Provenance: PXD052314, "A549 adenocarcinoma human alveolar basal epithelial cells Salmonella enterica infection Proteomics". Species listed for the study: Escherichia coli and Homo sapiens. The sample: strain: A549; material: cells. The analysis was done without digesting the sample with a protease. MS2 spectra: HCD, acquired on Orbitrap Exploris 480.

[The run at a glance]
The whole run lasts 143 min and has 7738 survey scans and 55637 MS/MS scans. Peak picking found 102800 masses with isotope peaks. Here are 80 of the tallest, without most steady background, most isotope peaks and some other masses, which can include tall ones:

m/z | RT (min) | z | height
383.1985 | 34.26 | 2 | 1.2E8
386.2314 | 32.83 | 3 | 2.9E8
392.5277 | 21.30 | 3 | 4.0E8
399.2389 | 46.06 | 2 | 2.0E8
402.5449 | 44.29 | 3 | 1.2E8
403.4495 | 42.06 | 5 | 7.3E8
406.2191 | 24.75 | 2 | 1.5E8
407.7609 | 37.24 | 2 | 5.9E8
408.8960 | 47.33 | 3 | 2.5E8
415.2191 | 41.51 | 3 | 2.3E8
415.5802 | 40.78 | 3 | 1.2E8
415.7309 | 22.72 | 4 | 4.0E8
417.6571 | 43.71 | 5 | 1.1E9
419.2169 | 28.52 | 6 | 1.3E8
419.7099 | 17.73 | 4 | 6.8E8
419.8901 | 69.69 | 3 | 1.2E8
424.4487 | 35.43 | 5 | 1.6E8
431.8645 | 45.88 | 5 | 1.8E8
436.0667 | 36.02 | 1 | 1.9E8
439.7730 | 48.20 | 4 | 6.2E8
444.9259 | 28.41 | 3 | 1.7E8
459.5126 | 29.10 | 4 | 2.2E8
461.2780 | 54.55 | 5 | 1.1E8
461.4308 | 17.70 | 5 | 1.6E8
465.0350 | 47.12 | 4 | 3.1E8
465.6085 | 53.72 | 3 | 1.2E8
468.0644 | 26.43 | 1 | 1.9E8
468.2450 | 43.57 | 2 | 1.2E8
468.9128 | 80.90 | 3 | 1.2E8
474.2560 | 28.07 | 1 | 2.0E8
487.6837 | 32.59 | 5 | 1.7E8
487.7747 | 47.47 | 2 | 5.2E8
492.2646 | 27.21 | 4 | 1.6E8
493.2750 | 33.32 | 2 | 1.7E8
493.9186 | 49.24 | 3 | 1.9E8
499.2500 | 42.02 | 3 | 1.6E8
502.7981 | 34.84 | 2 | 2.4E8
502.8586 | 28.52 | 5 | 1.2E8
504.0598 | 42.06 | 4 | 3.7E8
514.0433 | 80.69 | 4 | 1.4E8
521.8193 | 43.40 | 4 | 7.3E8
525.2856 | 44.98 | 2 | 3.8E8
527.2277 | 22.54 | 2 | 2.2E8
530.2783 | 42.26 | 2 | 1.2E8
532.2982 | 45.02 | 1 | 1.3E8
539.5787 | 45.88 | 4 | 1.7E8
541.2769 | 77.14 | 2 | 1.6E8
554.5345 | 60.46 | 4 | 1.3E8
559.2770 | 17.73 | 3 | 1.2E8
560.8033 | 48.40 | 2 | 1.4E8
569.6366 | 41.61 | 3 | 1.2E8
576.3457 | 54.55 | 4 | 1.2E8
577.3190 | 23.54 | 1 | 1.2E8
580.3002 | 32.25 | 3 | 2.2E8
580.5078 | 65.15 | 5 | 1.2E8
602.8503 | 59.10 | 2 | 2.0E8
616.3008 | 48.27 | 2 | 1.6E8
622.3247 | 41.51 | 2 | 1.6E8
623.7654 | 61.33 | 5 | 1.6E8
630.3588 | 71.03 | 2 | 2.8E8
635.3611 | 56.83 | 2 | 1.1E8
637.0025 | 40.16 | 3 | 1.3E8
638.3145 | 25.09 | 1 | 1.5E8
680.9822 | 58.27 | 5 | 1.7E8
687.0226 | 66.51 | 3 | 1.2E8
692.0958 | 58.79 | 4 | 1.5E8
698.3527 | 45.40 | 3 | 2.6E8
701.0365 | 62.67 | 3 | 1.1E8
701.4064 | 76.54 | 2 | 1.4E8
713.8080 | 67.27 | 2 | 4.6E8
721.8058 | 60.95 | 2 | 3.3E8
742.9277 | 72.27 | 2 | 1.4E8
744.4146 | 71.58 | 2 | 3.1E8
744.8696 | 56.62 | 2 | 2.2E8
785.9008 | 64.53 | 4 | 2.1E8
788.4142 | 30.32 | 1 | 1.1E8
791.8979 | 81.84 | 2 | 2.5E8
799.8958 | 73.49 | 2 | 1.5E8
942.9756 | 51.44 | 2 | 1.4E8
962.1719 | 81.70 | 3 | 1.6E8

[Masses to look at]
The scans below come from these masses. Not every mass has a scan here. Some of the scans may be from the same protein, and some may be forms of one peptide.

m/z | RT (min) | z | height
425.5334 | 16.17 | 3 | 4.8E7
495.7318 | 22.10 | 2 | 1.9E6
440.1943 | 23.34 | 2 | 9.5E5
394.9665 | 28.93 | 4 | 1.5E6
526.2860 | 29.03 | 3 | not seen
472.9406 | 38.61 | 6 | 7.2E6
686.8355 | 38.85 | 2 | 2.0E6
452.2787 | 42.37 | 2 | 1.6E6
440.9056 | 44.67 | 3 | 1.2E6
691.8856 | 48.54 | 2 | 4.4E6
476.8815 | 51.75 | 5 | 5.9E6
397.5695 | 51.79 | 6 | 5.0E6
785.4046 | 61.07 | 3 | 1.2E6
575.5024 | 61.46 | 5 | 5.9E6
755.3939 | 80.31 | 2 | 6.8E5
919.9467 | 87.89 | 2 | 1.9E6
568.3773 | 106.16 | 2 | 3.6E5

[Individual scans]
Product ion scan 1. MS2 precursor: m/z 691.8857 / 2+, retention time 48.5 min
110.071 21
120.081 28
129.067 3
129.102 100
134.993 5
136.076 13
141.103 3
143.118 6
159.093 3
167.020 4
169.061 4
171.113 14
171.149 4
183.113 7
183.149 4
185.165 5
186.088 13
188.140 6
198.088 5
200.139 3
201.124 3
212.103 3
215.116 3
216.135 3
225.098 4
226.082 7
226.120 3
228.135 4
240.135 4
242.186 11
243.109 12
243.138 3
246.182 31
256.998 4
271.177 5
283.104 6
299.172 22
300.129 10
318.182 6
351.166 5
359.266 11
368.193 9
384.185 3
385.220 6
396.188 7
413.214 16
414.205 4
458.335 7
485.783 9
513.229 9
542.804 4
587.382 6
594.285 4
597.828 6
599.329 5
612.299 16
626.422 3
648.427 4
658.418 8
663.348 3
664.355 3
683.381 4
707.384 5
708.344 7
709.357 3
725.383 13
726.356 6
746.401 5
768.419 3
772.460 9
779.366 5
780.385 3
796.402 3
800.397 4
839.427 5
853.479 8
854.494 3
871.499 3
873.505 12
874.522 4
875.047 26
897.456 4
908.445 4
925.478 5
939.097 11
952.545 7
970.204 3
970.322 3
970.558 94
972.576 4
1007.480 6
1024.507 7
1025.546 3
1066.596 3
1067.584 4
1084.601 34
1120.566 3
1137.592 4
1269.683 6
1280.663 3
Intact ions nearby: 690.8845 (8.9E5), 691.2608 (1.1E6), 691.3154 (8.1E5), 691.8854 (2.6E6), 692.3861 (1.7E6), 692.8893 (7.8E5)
Peptide candidates:
- LGQNPTNAEVLKV (confident)
Protein: Myosin light polypeptide 6 (MYL6, P60660) (or a close relative)
Fragment annotation: y9 970.558; y10 1084.601; y2 246.182; b3 299.172; internal-PTNAEV 612.299; b4 413.214; b2 171.113; internal-GQ 186.088; internal-QN 243.109; y8 873.505; internal-LK 242.186; y3 359.266; internal-GQN 300.129; y9^2 485.783; internal-PTNAE 513.229; y7 772.460; y6 658.418; y9-18 952.545; b4-17 396.188; b10 1024.507; y4 458.335; y12 1269.683; y11-18^2 597.828; y5 587.382; b10-17 1007.480; a2 143.118; a4 385.220; b8-17 779.366; a3 271.177; y10-17 1067.584; y10^2 542.804; b6-17 594.285; b11 1137.592; b11-17 1120.566; internal-NP 212.103; internal-QN-28 215.116; b8 796.402; y10-18 1066.596

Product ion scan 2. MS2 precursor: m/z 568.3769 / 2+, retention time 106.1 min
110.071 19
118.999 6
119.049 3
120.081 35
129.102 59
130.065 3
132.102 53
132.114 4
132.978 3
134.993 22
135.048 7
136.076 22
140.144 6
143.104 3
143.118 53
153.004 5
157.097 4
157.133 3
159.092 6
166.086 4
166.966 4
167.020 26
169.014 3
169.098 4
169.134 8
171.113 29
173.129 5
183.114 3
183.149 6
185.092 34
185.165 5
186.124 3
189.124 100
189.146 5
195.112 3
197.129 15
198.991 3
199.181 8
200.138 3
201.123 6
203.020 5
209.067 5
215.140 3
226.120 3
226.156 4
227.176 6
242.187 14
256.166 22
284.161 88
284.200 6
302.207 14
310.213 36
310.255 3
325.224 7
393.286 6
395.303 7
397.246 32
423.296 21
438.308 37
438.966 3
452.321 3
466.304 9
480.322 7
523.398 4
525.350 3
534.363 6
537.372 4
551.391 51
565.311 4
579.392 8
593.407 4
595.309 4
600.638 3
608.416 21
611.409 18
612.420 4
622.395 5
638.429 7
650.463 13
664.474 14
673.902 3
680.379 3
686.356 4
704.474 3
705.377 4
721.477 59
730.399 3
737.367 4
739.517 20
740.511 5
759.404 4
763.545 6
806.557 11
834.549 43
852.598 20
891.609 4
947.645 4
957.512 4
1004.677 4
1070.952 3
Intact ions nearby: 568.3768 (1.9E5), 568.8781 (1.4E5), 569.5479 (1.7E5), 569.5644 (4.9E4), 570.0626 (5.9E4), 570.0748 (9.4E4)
Peptide candidates:
- [+42.0106]-AAVLKPVLLGL (confident)
Protein: Programmed cell death protein 2-like (PDCD2L, Q9BRP1)
Fragment annotation: y2 189.124; b3 284.161; y1 132.102; b8 834.549; internal-VLKP 438.308; internal-PVL 310.213; b2 185.092; b4 397.246; y2-18 171.113; a3 256.166; internal-PVLL 423.296; y7 739.517; y8 852.598; y6 611.409; y3 302.207; a8 806.557; internal-PVLLG 480.322; internal-KPV 325.224; y3-18 284.200; b6 622.395; a2 157.097; b9 947.645

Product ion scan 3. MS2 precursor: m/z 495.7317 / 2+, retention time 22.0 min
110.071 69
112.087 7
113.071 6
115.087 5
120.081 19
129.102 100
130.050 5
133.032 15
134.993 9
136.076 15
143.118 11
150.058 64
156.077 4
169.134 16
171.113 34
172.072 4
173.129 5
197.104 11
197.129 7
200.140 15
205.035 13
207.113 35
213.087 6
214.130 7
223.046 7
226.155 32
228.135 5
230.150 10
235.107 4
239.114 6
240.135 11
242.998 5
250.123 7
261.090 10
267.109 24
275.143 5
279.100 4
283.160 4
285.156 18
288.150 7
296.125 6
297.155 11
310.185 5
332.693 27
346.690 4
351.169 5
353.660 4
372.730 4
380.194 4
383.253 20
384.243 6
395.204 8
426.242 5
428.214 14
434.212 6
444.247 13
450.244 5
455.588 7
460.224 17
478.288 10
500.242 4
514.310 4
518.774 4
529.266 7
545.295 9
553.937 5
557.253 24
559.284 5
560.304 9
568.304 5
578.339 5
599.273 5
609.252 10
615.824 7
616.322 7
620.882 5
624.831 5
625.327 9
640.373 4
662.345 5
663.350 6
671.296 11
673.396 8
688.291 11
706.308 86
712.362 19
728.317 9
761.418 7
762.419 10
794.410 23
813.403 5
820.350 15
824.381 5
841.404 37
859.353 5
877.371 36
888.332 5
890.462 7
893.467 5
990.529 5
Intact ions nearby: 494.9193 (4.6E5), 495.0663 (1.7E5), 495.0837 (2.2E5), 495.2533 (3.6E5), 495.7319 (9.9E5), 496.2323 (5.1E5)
Peptide candidates:
- LGNPKSDEM (confident)
Protein: Myosin light polypeptide 6 (MYL6, P60660)
Fragment annotation: y6 706.308; y1 150.058; b8 841.404; y8 877.371; b2 171.113; internal-PKSDE 557.253; b7 712.362; b3 285.156; y7 820.350; internal-PKSD 428.214; a2 143.118; y6-18 688.291; y5 609.252; y2-18 261.090; y5-18^2 296.125; b8-17 824.381; y8-18 859.353; y6^2 353.660; y2 279.100

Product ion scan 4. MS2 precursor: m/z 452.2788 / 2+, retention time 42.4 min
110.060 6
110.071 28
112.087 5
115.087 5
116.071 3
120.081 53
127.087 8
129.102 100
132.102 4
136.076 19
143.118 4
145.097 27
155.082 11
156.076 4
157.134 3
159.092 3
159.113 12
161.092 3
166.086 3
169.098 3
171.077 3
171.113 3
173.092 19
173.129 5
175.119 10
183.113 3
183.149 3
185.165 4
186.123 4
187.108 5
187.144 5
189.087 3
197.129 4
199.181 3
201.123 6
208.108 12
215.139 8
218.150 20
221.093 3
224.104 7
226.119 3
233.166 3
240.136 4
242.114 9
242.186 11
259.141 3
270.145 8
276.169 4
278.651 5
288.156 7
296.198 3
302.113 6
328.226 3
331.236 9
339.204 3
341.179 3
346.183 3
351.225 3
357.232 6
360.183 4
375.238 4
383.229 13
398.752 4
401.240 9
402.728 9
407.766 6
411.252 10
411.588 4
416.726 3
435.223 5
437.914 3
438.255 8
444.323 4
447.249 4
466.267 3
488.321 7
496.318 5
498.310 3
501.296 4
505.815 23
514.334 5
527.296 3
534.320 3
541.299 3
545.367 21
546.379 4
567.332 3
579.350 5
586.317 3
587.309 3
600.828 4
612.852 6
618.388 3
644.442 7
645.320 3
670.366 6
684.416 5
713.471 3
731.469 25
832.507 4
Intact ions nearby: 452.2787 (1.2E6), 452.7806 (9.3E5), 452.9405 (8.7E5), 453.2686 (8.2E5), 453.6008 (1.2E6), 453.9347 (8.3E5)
Peptide candidates:
- ATSVTLLKA (confident)
Protein: SWI/SNF-related matrix-associated actin-dependent regulator of chromatin subfamily B member 1 (SMARCB1, Q12824)
Fragment annotation: a2 145.097; y7 731.469; y5 545.367; y2 218.150; b2 173.092; b2-18 155.082; internal-SVTL 401.240; y3 331.236; b3-18 242.114; internal-TSV-18 270.145; internal-TSV 288.156; y6 644.442; y2-17 201.123; y7-18^2 357.232; y4 444.323; y8 832.507; b8-18^2 398.752; internal-TLL 328.226; b4-18 341.179

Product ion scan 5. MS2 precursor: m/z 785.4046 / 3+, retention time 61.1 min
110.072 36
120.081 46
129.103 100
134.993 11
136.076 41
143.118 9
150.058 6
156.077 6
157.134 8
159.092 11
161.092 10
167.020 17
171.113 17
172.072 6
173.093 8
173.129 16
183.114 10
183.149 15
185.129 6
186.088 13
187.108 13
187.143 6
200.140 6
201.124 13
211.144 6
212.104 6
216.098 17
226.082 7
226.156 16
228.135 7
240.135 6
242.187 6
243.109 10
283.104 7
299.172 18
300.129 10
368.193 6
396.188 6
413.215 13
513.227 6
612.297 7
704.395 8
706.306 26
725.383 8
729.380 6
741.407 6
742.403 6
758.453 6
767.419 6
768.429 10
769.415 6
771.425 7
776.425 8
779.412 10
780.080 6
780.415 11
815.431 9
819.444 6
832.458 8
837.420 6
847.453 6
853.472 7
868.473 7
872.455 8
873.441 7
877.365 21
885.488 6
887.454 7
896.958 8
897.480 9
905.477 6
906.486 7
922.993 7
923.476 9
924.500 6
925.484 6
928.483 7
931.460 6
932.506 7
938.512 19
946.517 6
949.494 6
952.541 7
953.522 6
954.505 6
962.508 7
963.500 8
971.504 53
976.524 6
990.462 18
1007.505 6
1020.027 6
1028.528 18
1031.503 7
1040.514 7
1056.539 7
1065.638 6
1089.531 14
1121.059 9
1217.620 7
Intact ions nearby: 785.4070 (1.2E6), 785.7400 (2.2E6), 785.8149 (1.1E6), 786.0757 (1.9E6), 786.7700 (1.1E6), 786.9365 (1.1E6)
Compared with scan 1, this peptide measures about 971.44 Da heavier. Shared peaks include that scan's b2, b3 and b4. Moved by the same mass, divided by the ion's charge: that scan's y2 to 1217.620 (y11 here), y9^2 to 971.504 (y18^2 here), y10^2 to 1028.528 (y19^2 here).
Peptide candidates:
- LGQNPTNAEVLKVLGNPKSDEM (confident)
Protein: Myosin light polypeptide 6 (MYL6, P60660)
Fragment annotation: y18^2 971.504; y6 706.306; y8 877.365; y9 990.462; y19^2 1028.528; b3 299.172; b2 171.113; y10 1089.531; b4 413.215; p-18^3 779.412; internal-GQN 300.129; a2 143.118; y15^2 815.431; y21^2 1121.059; y16^2 872.455; y11 1217.620; y17^2 922.993; internal-PTNAEV 612.297; y18-18^2 962.508; b4-17 396.188; y19-17^2 1020.027; y1 150.058

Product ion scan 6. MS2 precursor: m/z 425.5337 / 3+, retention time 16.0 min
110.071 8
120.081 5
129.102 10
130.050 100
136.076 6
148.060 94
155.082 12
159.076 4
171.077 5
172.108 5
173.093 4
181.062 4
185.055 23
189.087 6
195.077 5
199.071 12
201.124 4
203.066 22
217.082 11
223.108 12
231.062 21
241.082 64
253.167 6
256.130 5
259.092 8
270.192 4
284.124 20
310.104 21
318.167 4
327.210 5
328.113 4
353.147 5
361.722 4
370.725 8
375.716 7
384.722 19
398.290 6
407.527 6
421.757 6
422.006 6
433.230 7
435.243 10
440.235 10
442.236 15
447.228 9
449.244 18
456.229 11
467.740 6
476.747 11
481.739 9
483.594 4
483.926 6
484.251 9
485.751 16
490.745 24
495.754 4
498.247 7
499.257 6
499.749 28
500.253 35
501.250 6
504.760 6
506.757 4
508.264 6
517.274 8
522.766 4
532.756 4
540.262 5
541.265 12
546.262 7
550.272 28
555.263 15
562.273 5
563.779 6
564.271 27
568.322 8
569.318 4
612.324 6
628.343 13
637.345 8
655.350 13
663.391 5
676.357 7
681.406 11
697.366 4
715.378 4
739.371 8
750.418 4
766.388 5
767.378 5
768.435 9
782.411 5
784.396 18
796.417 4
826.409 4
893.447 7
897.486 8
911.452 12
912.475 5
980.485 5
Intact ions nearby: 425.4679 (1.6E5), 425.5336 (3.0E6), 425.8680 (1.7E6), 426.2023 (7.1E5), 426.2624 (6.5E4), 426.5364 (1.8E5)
Peptide candidates: not identified

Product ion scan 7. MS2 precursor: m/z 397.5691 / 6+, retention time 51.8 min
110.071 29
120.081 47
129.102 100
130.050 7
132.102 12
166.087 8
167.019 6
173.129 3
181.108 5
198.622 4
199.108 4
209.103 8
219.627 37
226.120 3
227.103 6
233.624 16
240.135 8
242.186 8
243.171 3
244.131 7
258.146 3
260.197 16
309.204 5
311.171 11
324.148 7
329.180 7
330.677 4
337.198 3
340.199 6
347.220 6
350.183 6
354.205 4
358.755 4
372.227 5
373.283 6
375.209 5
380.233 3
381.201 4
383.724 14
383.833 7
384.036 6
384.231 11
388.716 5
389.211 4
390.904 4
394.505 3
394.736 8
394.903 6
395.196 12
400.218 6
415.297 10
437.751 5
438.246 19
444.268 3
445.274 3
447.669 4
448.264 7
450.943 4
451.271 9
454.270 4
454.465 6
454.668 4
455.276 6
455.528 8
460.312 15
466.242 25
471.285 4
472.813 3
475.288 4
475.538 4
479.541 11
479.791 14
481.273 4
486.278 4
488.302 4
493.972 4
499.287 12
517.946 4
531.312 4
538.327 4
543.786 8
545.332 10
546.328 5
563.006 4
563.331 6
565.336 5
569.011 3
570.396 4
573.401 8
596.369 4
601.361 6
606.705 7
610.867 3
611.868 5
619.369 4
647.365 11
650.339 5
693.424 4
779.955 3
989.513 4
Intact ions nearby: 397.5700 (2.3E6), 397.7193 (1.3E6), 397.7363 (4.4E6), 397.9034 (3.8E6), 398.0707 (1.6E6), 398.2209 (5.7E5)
Peptide candidates:
- [+42.0106]-SKAHPPELKKFMDKKLSLKL (confident)
Protein: Small nuclear ribonucleoprotein G (SNRPG, P62308)
Fragment annotation: imm(F) 120.081; imm(H) 110.071; b4 466.242; a4 438.246; y2 260.197; b4^2 233.624; y4 460.312; b7^2 395.196; y1 132.102; b3-18 311.171; y7^2 415.297; y2-18 242.186; b2-18 240.135; p-17^6 394.736; y5 573.401; b1 130.050; y15^3 606.705; b3 329.180; p-17^6 isotope 394.903; y3 373.283; internal-PPELK 565.336; internal-DKK 372.227; y10^2 611.868; y9^2 538.327; b6^2 330.677; b13^3 517.946; y11^3 450.943; b2 258.146; y8^2 472.813; y2-17 243.171; internal-KAH 337.198

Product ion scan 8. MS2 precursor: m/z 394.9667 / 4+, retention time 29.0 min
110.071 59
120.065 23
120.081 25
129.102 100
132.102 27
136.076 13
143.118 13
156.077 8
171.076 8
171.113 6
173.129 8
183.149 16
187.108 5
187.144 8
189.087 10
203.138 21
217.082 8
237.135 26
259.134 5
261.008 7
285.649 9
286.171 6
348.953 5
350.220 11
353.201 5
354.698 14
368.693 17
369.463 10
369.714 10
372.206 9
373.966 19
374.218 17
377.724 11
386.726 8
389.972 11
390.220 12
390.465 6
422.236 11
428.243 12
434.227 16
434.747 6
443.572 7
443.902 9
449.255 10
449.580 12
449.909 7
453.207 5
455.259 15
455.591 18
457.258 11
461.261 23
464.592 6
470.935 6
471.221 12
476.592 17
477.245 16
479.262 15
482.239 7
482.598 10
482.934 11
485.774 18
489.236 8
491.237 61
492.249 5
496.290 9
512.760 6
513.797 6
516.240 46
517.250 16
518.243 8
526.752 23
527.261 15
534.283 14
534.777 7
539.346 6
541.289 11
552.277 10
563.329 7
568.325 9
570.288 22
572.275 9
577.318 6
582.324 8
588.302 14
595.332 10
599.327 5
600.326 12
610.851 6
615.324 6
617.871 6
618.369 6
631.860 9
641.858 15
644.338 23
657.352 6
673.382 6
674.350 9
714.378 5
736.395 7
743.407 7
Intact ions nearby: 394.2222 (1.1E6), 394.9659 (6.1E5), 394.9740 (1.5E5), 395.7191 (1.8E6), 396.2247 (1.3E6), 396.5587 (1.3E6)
Peptide candidates:
- VHIEQGGLVKPERD (confident)
Protein: Heat shock factor protein 1 (HSF1, Q00613)
Fragment annotation: imm(H) 110.071; y4 516.240; b2 237.135; y5 644.338; y9^2 485.774; b4 479.262; y10-17^2 541.289; y8^2 457.258; b3 350.220; y6^2 372.206; y6 743.407; y7^3 286.171; p-18^4 390.465

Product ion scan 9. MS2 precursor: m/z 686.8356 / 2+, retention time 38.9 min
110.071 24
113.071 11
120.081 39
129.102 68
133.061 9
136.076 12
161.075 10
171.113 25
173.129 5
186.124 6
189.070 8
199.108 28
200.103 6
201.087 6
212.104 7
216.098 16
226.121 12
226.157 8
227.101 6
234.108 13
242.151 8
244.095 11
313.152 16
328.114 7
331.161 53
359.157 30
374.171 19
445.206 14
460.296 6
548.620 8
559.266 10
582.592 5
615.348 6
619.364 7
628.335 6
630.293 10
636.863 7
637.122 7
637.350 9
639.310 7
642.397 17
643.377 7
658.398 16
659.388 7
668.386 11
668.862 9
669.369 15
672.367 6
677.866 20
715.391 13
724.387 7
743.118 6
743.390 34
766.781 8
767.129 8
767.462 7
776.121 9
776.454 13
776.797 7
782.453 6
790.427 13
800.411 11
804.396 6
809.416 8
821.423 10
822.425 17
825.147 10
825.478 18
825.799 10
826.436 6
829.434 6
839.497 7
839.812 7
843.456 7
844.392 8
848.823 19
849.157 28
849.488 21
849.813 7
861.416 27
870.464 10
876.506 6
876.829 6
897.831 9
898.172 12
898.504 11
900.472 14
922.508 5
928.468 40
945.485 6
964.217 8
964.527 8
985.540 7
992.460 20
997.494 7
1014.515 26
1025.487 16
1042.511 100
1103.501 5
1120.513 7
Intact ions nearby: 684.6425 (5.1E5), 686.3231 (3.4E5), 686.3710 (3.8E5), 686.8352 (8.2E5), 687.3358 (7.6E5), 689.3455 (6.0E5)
Peptide candidates:
- GDVMRALGQNPTN (confident)
Protein: Myosin light polypeptide 6 (MYL6, P60660) (or a close relative)
Fragment annotation: b10 1042.511; y3 331.161; b9 928.468; b7 743.390; a10 1014.515; b10-17 1025.487; y2-18 216.098; y3-18 313.152; y4 445.206; a9 900.472; y2 234.108; a7 715.391; b8 800.411; b5 559.266; y1 133.061; internal-ALG 242.151

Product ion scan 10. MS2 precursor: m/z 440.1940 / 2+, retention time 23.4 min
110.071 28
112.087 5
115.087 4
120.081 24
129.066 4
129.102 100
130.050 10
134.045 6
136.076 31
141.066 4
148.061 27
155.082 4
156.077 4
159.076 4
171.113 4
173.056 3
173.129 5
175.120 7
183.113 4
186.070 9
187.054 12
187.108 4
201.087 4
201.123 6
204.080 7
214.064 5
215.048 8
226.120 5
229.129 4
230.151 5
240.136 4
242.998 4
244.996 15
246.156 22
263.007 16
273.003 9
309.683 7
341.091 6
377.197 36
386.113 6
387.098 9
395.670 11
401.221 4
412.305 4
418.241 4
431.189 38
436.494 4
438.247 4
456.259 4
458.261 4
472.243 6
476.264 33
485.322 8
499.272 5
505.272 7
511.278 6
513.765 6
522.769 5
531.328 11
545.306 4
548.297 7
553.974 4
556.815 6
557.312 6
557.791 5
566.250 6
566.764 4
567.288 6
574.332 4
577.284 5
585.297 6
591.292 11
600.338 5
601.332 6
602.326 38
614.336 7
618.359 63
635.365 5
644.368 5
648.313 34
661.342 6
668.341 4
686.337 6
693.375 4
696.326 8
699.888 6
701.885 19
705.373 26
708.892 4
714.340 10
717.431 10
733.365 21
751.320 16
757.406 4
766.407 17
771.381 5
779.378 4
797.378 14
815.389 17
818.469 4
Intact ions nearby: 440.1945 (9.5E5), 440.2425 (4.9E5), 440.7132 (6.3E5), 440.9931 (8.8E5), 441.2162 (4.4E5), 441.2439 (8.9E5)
Peptide candidates:
- QCGDVMRA (confident)
Protein: Myosin light polypeptide 6 (MYL6, P60660) (or a close relative)
Fragment annotation: p-18^2 431.189; y3 377.197; y6 648.313; y4 476.264; y2 246.156; y7 751.320; b7^2 395.670; y5 591.292; b4-17 387.098; b2-17 215.048; a2 204.080; b4-18 386.113; b2-18 214.064; imm(R-17) 112.087; y2-17 229.129
Another precursor seems to contribute: TKEGIREETVSLRKD (4+, m/z 440.99): y1 134.045; b2 230.151; y3 418.241; y4 531.328; y5 618.359; y7 818.469

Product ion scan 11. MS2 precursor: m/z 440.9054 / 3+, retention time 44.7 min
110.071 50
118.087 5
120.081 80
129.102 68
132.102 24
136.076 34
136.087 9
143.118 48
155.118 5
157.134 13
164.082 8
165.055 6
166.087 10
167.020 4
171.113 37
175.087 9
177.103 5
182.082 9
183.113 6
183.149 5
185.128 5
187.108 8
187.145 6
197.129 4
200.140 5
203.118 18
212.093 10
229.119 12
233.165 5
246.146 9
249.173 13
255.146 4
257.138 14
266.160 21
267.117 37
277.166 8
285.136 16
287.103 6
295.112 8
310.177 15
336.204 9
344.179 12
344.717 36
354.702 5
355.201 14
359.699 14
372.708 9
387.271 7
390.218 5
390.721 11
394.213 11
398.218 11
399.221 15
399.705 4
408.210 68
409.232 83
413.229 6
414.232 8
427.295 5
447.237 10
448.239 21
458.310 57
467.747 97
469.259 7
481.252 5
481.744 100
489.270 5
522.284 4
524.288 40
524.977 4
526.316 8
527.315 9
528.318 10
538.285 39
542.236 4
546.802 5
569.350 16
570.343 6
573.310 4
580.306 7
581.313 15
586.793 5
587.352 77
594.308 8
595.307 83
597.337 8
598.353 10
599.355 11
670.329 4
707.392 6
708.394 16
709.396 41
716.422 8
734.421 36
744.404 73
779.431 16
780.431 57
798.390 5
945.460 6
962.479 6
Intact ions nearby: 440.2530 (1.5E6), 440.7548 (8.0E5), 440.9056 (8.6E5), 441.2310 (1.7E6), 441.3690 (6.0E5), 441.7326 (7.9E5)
Peptide candidates: not identified

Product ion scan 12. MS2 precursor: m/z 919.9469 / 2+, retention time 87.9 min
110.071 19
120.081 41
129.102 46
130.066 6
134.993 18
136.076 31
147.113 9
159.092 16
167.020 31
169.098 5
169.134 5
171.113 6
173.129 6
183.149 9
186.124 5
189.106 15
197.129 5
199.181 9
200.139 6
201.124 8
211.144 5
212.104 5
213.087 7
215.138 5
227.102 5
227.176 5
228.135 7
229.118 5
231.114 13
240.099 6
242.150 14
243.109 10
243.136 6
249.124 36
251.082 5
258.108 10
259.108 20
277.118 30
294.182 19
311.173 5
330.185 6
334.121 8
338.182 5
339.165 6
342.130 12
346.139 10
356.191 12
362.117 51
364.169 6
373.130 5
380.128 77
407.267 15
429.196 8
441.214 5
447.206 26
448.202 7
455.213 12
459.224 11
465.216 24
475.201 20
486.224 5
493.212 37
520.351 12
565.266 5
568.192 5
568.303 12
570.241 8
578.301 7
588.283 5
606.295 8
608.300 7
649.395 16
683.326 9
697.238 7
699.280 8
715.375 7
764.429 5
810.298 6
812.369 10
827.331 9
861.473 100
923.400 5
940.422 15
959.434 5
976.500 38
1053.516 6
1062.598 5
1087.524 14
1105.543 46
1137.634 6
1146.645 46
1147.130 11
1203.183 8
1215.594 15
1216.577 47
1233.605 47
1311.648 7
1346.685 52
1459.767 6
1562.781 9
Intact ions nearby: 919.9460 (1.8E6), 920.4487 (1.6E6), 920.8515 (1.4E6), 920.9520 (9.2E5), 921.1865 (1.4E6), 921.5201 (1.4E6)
Peptide candidates:
- EFCIIQEDPDELLFK (confident)
Protein: Programmed cell death protein 2-like (PDCD2L, Q9BRP1)
Fragment annotation: y7 861.473; b3 380.128; y11 1346.685; b3-18 362.117; y10-17 1216.577; y10 1233.605; y9 1105.543; y1-18 129.102; imm(F) 120.081; y8 976.500; b4 493.212; a2 249.124; b2 277.118; a4 465.216; b2-18 259.108; b4-18 475.201; y2 294.182; y5 649.395; y3 407.267; y10-18 1215.594; y9-18 1087.524; internal-IQ 242.150; internal-PDEL 455.213; y4 520.351; internal-EDP 342.130; internal-QE 258.108; internal-II-28 199.181; y1 147.113; y13 1562.781; b5 606.295; a5 578.301; internal-DP 213.087; y10-18^2 608.300; internal-EL 243.136; internal-FCI 364.169; internal-CII 330.185; y12 1459.767; internal-QE-18 240.099; internal-II 227.176; internal-IQED 486.224; internal-EL-28 215.138; b5-18 588.283

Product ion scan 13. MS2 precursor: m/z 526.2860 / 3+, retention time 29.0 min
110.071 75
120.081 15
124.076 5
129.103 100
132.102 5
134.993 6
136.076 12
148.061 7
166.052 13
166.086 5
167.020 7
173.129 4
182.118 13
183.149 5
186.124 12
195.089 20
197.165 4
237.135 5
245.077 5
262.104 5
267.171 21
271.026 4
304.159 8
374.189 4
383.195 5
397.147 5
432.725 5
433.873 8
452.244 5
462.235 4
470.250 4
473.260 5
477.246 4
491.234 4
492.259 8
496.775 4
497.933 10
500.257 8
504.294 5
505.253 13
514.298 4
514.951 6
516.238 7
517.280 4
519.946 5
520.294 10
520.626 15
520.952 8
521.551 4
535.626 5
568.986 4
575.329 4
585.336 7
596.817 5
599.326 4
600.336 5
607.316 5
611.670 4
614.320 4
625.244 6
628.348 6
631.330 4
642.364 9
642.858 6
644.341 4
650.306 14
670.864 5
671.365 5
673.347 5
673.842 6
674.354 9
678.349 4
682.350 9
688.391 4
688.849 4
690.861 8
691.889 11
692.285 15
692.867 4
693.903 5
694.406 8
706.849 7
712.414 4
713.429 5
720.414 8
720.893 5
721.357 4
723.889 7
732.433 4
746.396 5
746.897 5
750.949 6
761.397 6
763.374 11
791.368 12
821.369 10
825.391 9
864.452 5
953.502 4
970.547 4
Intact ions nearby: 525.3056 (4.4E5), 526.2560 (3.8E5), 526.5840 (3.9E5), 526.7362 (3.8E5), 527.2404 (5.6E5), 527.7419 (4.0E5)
The same neutral mass as scan 8, at another charge and at about the same time. Recurring here: scan 8's b2, y4 and y5.
Peptide candidates:
- VHIEQGGLVKPERD (fairly confident)
Protein: Heat shock factor protein 1 (HSF1, Q00613)
Fragment annotation: imm(H) 110.071; b5^2 304.159; y4 516.238; b2 237.135; y12^2 isotope 671.365; y12^2 670.864; b5 607.316; y11^2 614.320; y5 644.341; y9-17 953.502; b7 721.357; y9 970.547

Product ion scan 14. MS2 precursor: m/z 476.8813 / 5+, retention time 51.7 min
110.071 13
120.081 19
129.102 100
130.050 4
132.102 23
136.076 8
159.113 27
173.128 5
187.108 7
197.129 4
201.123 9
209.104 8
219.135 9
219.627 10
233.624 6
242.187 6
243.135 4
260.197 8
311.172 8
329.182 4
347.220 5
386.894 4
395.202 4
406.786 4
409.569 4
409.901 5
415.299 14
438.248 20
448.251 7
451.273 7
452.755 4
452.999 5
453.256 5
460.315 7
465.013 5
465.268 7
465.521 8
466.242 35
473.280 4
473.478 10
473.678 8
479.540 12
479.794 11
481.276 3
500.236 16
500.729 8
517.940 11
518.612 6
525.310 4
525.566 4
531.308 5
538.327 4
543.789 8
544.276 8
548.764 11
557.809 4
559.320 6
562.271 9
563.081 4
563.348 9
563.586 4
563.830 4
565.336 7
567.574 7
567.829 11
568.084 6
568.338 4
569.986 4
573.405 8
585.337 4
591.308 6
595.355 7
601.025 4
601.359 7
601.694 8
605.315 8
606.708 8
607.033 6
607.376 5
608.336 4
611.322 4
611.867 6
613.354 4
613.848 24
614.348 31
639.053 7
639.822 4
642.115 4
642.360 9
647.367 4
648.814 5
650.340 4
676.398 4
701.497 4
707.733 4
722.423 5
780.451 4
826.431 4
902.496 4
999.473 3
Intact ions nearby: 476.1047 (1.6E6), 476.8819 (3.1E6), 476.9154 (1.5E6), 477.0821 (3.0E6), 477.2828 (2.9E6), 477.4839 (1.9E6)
The same neutral mass as scan 7, at another charge and at about the same time. The peaks in common include that scan's y1, y2, y4, y5, y7^2, y9^2, y10^2 and y15^3.
Peptide candidates:
- [+42.0106]-SKAHPPELKKFMDKKLSLKL (confident)
Protein: Small nuclear ribonucleoprotein G (SNRPG, P62308)
Fragment annotation: b4 466.242; y1 132.102; a4 438.248; imm(F) 120.081; y7^2 415.299; imm(H) 110.071; b13^3 517.940; p-17^5 473.478; y5 573.405; y15^3 606.708; y2 260.197; b3-18 311.172; p-17^5 isotope 473.678; internal-PPELK 565.336; y16^3 639.053; y4 460.315; b4^2 233.624; y10^2 611.867; y2-18 242.187; y6 701.497; y7-17^2 406.786; p-18^5 473.280; b18^3 707.733; b3 329.182; y9^2 538.327; b10^3 386.894; b7^2 395.202; b1 130.050

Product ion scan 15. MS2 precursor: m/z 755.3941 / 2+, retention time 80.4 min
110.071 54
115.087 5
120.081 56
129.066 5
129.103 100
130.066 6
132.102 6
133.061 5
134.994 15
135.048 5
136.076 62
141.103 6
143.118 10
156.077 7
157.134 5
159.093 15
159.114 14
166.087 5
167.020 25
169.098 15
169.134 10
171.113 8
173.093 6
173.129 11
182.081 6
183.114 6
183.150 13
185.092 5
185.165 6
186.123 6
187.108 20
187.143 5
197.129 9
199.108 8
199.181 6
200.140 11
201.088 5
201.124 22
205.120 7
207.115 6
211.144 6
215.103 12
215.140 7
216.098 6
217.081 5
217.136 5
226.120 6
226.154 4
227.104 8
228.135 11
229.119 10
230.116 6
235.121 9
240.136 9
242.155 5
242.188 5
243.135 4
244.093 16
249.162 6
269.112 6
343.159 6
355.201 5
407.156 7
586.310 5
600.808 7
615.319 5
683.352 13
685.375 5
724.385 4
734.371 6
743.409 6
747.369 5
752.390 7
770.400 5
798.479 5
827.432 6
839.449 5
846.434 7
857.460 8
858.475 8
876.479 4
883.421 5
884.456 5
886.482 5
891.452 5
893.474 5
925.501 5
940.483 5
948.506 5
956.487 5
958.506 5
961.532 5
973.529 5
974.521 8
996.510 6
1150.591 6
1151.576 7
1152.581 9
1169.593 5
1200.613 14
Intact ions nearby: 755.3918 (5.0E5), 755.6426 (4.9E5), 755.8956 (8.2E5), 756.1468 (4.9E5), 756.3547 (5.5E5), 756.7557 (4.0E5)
Peptide candidates: no confident match

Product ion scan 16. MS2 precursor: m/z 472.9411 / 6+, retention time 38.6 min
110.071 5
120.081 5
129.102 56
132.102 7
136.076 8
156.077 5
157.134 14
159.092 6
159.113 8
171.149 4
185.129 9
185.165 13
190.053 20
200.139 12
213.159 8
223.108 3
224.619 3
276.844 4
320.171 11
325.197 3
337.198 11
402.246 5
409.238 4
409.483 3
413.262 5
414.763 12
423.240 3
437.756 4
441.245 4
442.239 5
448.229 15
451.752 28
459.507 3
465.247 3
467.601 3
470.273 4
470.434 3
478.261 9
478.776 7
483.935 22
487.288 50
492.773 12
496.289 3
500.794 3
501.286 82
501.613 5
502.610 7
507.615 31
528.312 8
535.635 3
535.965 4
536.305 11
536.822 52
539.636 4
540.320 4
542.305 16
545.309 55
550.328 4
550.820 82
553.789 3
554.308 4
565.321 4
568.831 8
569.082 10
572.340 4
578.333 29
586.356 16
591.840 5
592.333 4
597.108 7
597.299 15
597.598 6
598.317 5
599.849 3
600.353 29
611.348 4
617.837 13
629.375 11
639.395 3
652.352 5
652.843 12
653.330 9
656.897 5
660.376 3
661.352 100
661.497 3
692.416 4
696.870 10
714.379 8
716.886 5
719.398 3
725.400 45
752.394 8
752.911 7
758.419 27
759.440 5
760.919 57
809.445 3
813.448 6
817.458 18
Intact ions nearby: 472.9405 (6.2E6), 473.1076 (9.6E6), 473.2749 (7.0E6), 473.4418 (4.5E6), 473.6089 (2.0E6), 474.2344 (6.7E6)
Peptide candidates: unidentified

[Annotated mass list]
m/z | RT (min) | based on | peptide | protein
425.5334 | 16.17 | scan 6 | no label | -
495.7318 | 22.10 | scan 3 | LGNPKSDEM | MYL6
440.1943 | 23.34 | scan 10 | QCGDVMRA | MYL6 (or a close relative)
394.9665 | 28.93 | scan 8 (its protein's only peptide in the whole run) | VHIEQGGLVKPERD | HSF1 (rests on one peptide)
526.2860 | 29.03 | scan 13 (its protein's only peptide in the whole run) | VHIEQGGLVKPERD | HSF1 (rests on one peptide)
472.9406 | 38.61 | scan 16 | no label | -
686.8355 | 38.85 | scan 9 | GDVMRALGQNPTN | MYL6 (or a close relative)
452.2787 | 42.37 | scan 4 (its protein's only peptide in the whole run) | ATSVTLLKA | SMARCB1 (rests on one peptide)
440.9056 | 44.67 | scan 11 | no label | -
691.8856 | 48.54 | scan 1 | LGQNPTNAEVLKV | MYL6 (or a close relative)
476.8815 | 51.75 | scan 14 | [+42.0106]-SKAHPPELKKFMDKKLSLKL | SNRPG
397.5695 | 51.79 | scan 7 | [+42.0106]-SKAHPPELKKFMDKKLSLKL | SNRPG
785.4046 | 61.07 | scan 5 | LGQNPTNAEVLKVLGNPKSDEM | MYL6
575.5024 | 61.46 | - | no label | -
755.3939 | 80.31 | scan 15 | no label | -
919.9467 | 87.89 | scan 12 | EFCIIQEDPDELLFK | PDCD2L
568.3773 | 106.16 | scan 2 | [+42.0106]-AAVLKPVLLGL | PDCD2L

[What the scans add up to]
- Scans 1, 3, 5, 9 and 10: 5 peptides of Myosin light polypeptide 6 (MYL6, P60660). These scans cover residues 31-60 of its 151 residues. 3 of the peptides could also come from a close relative.
- Scans 2 and 12: 2 peptides of Programmed cell death protein 2-like (PDCD2L, Q9BRP1). These scans cover residues 2-12 and 344-358 of its 358 residues.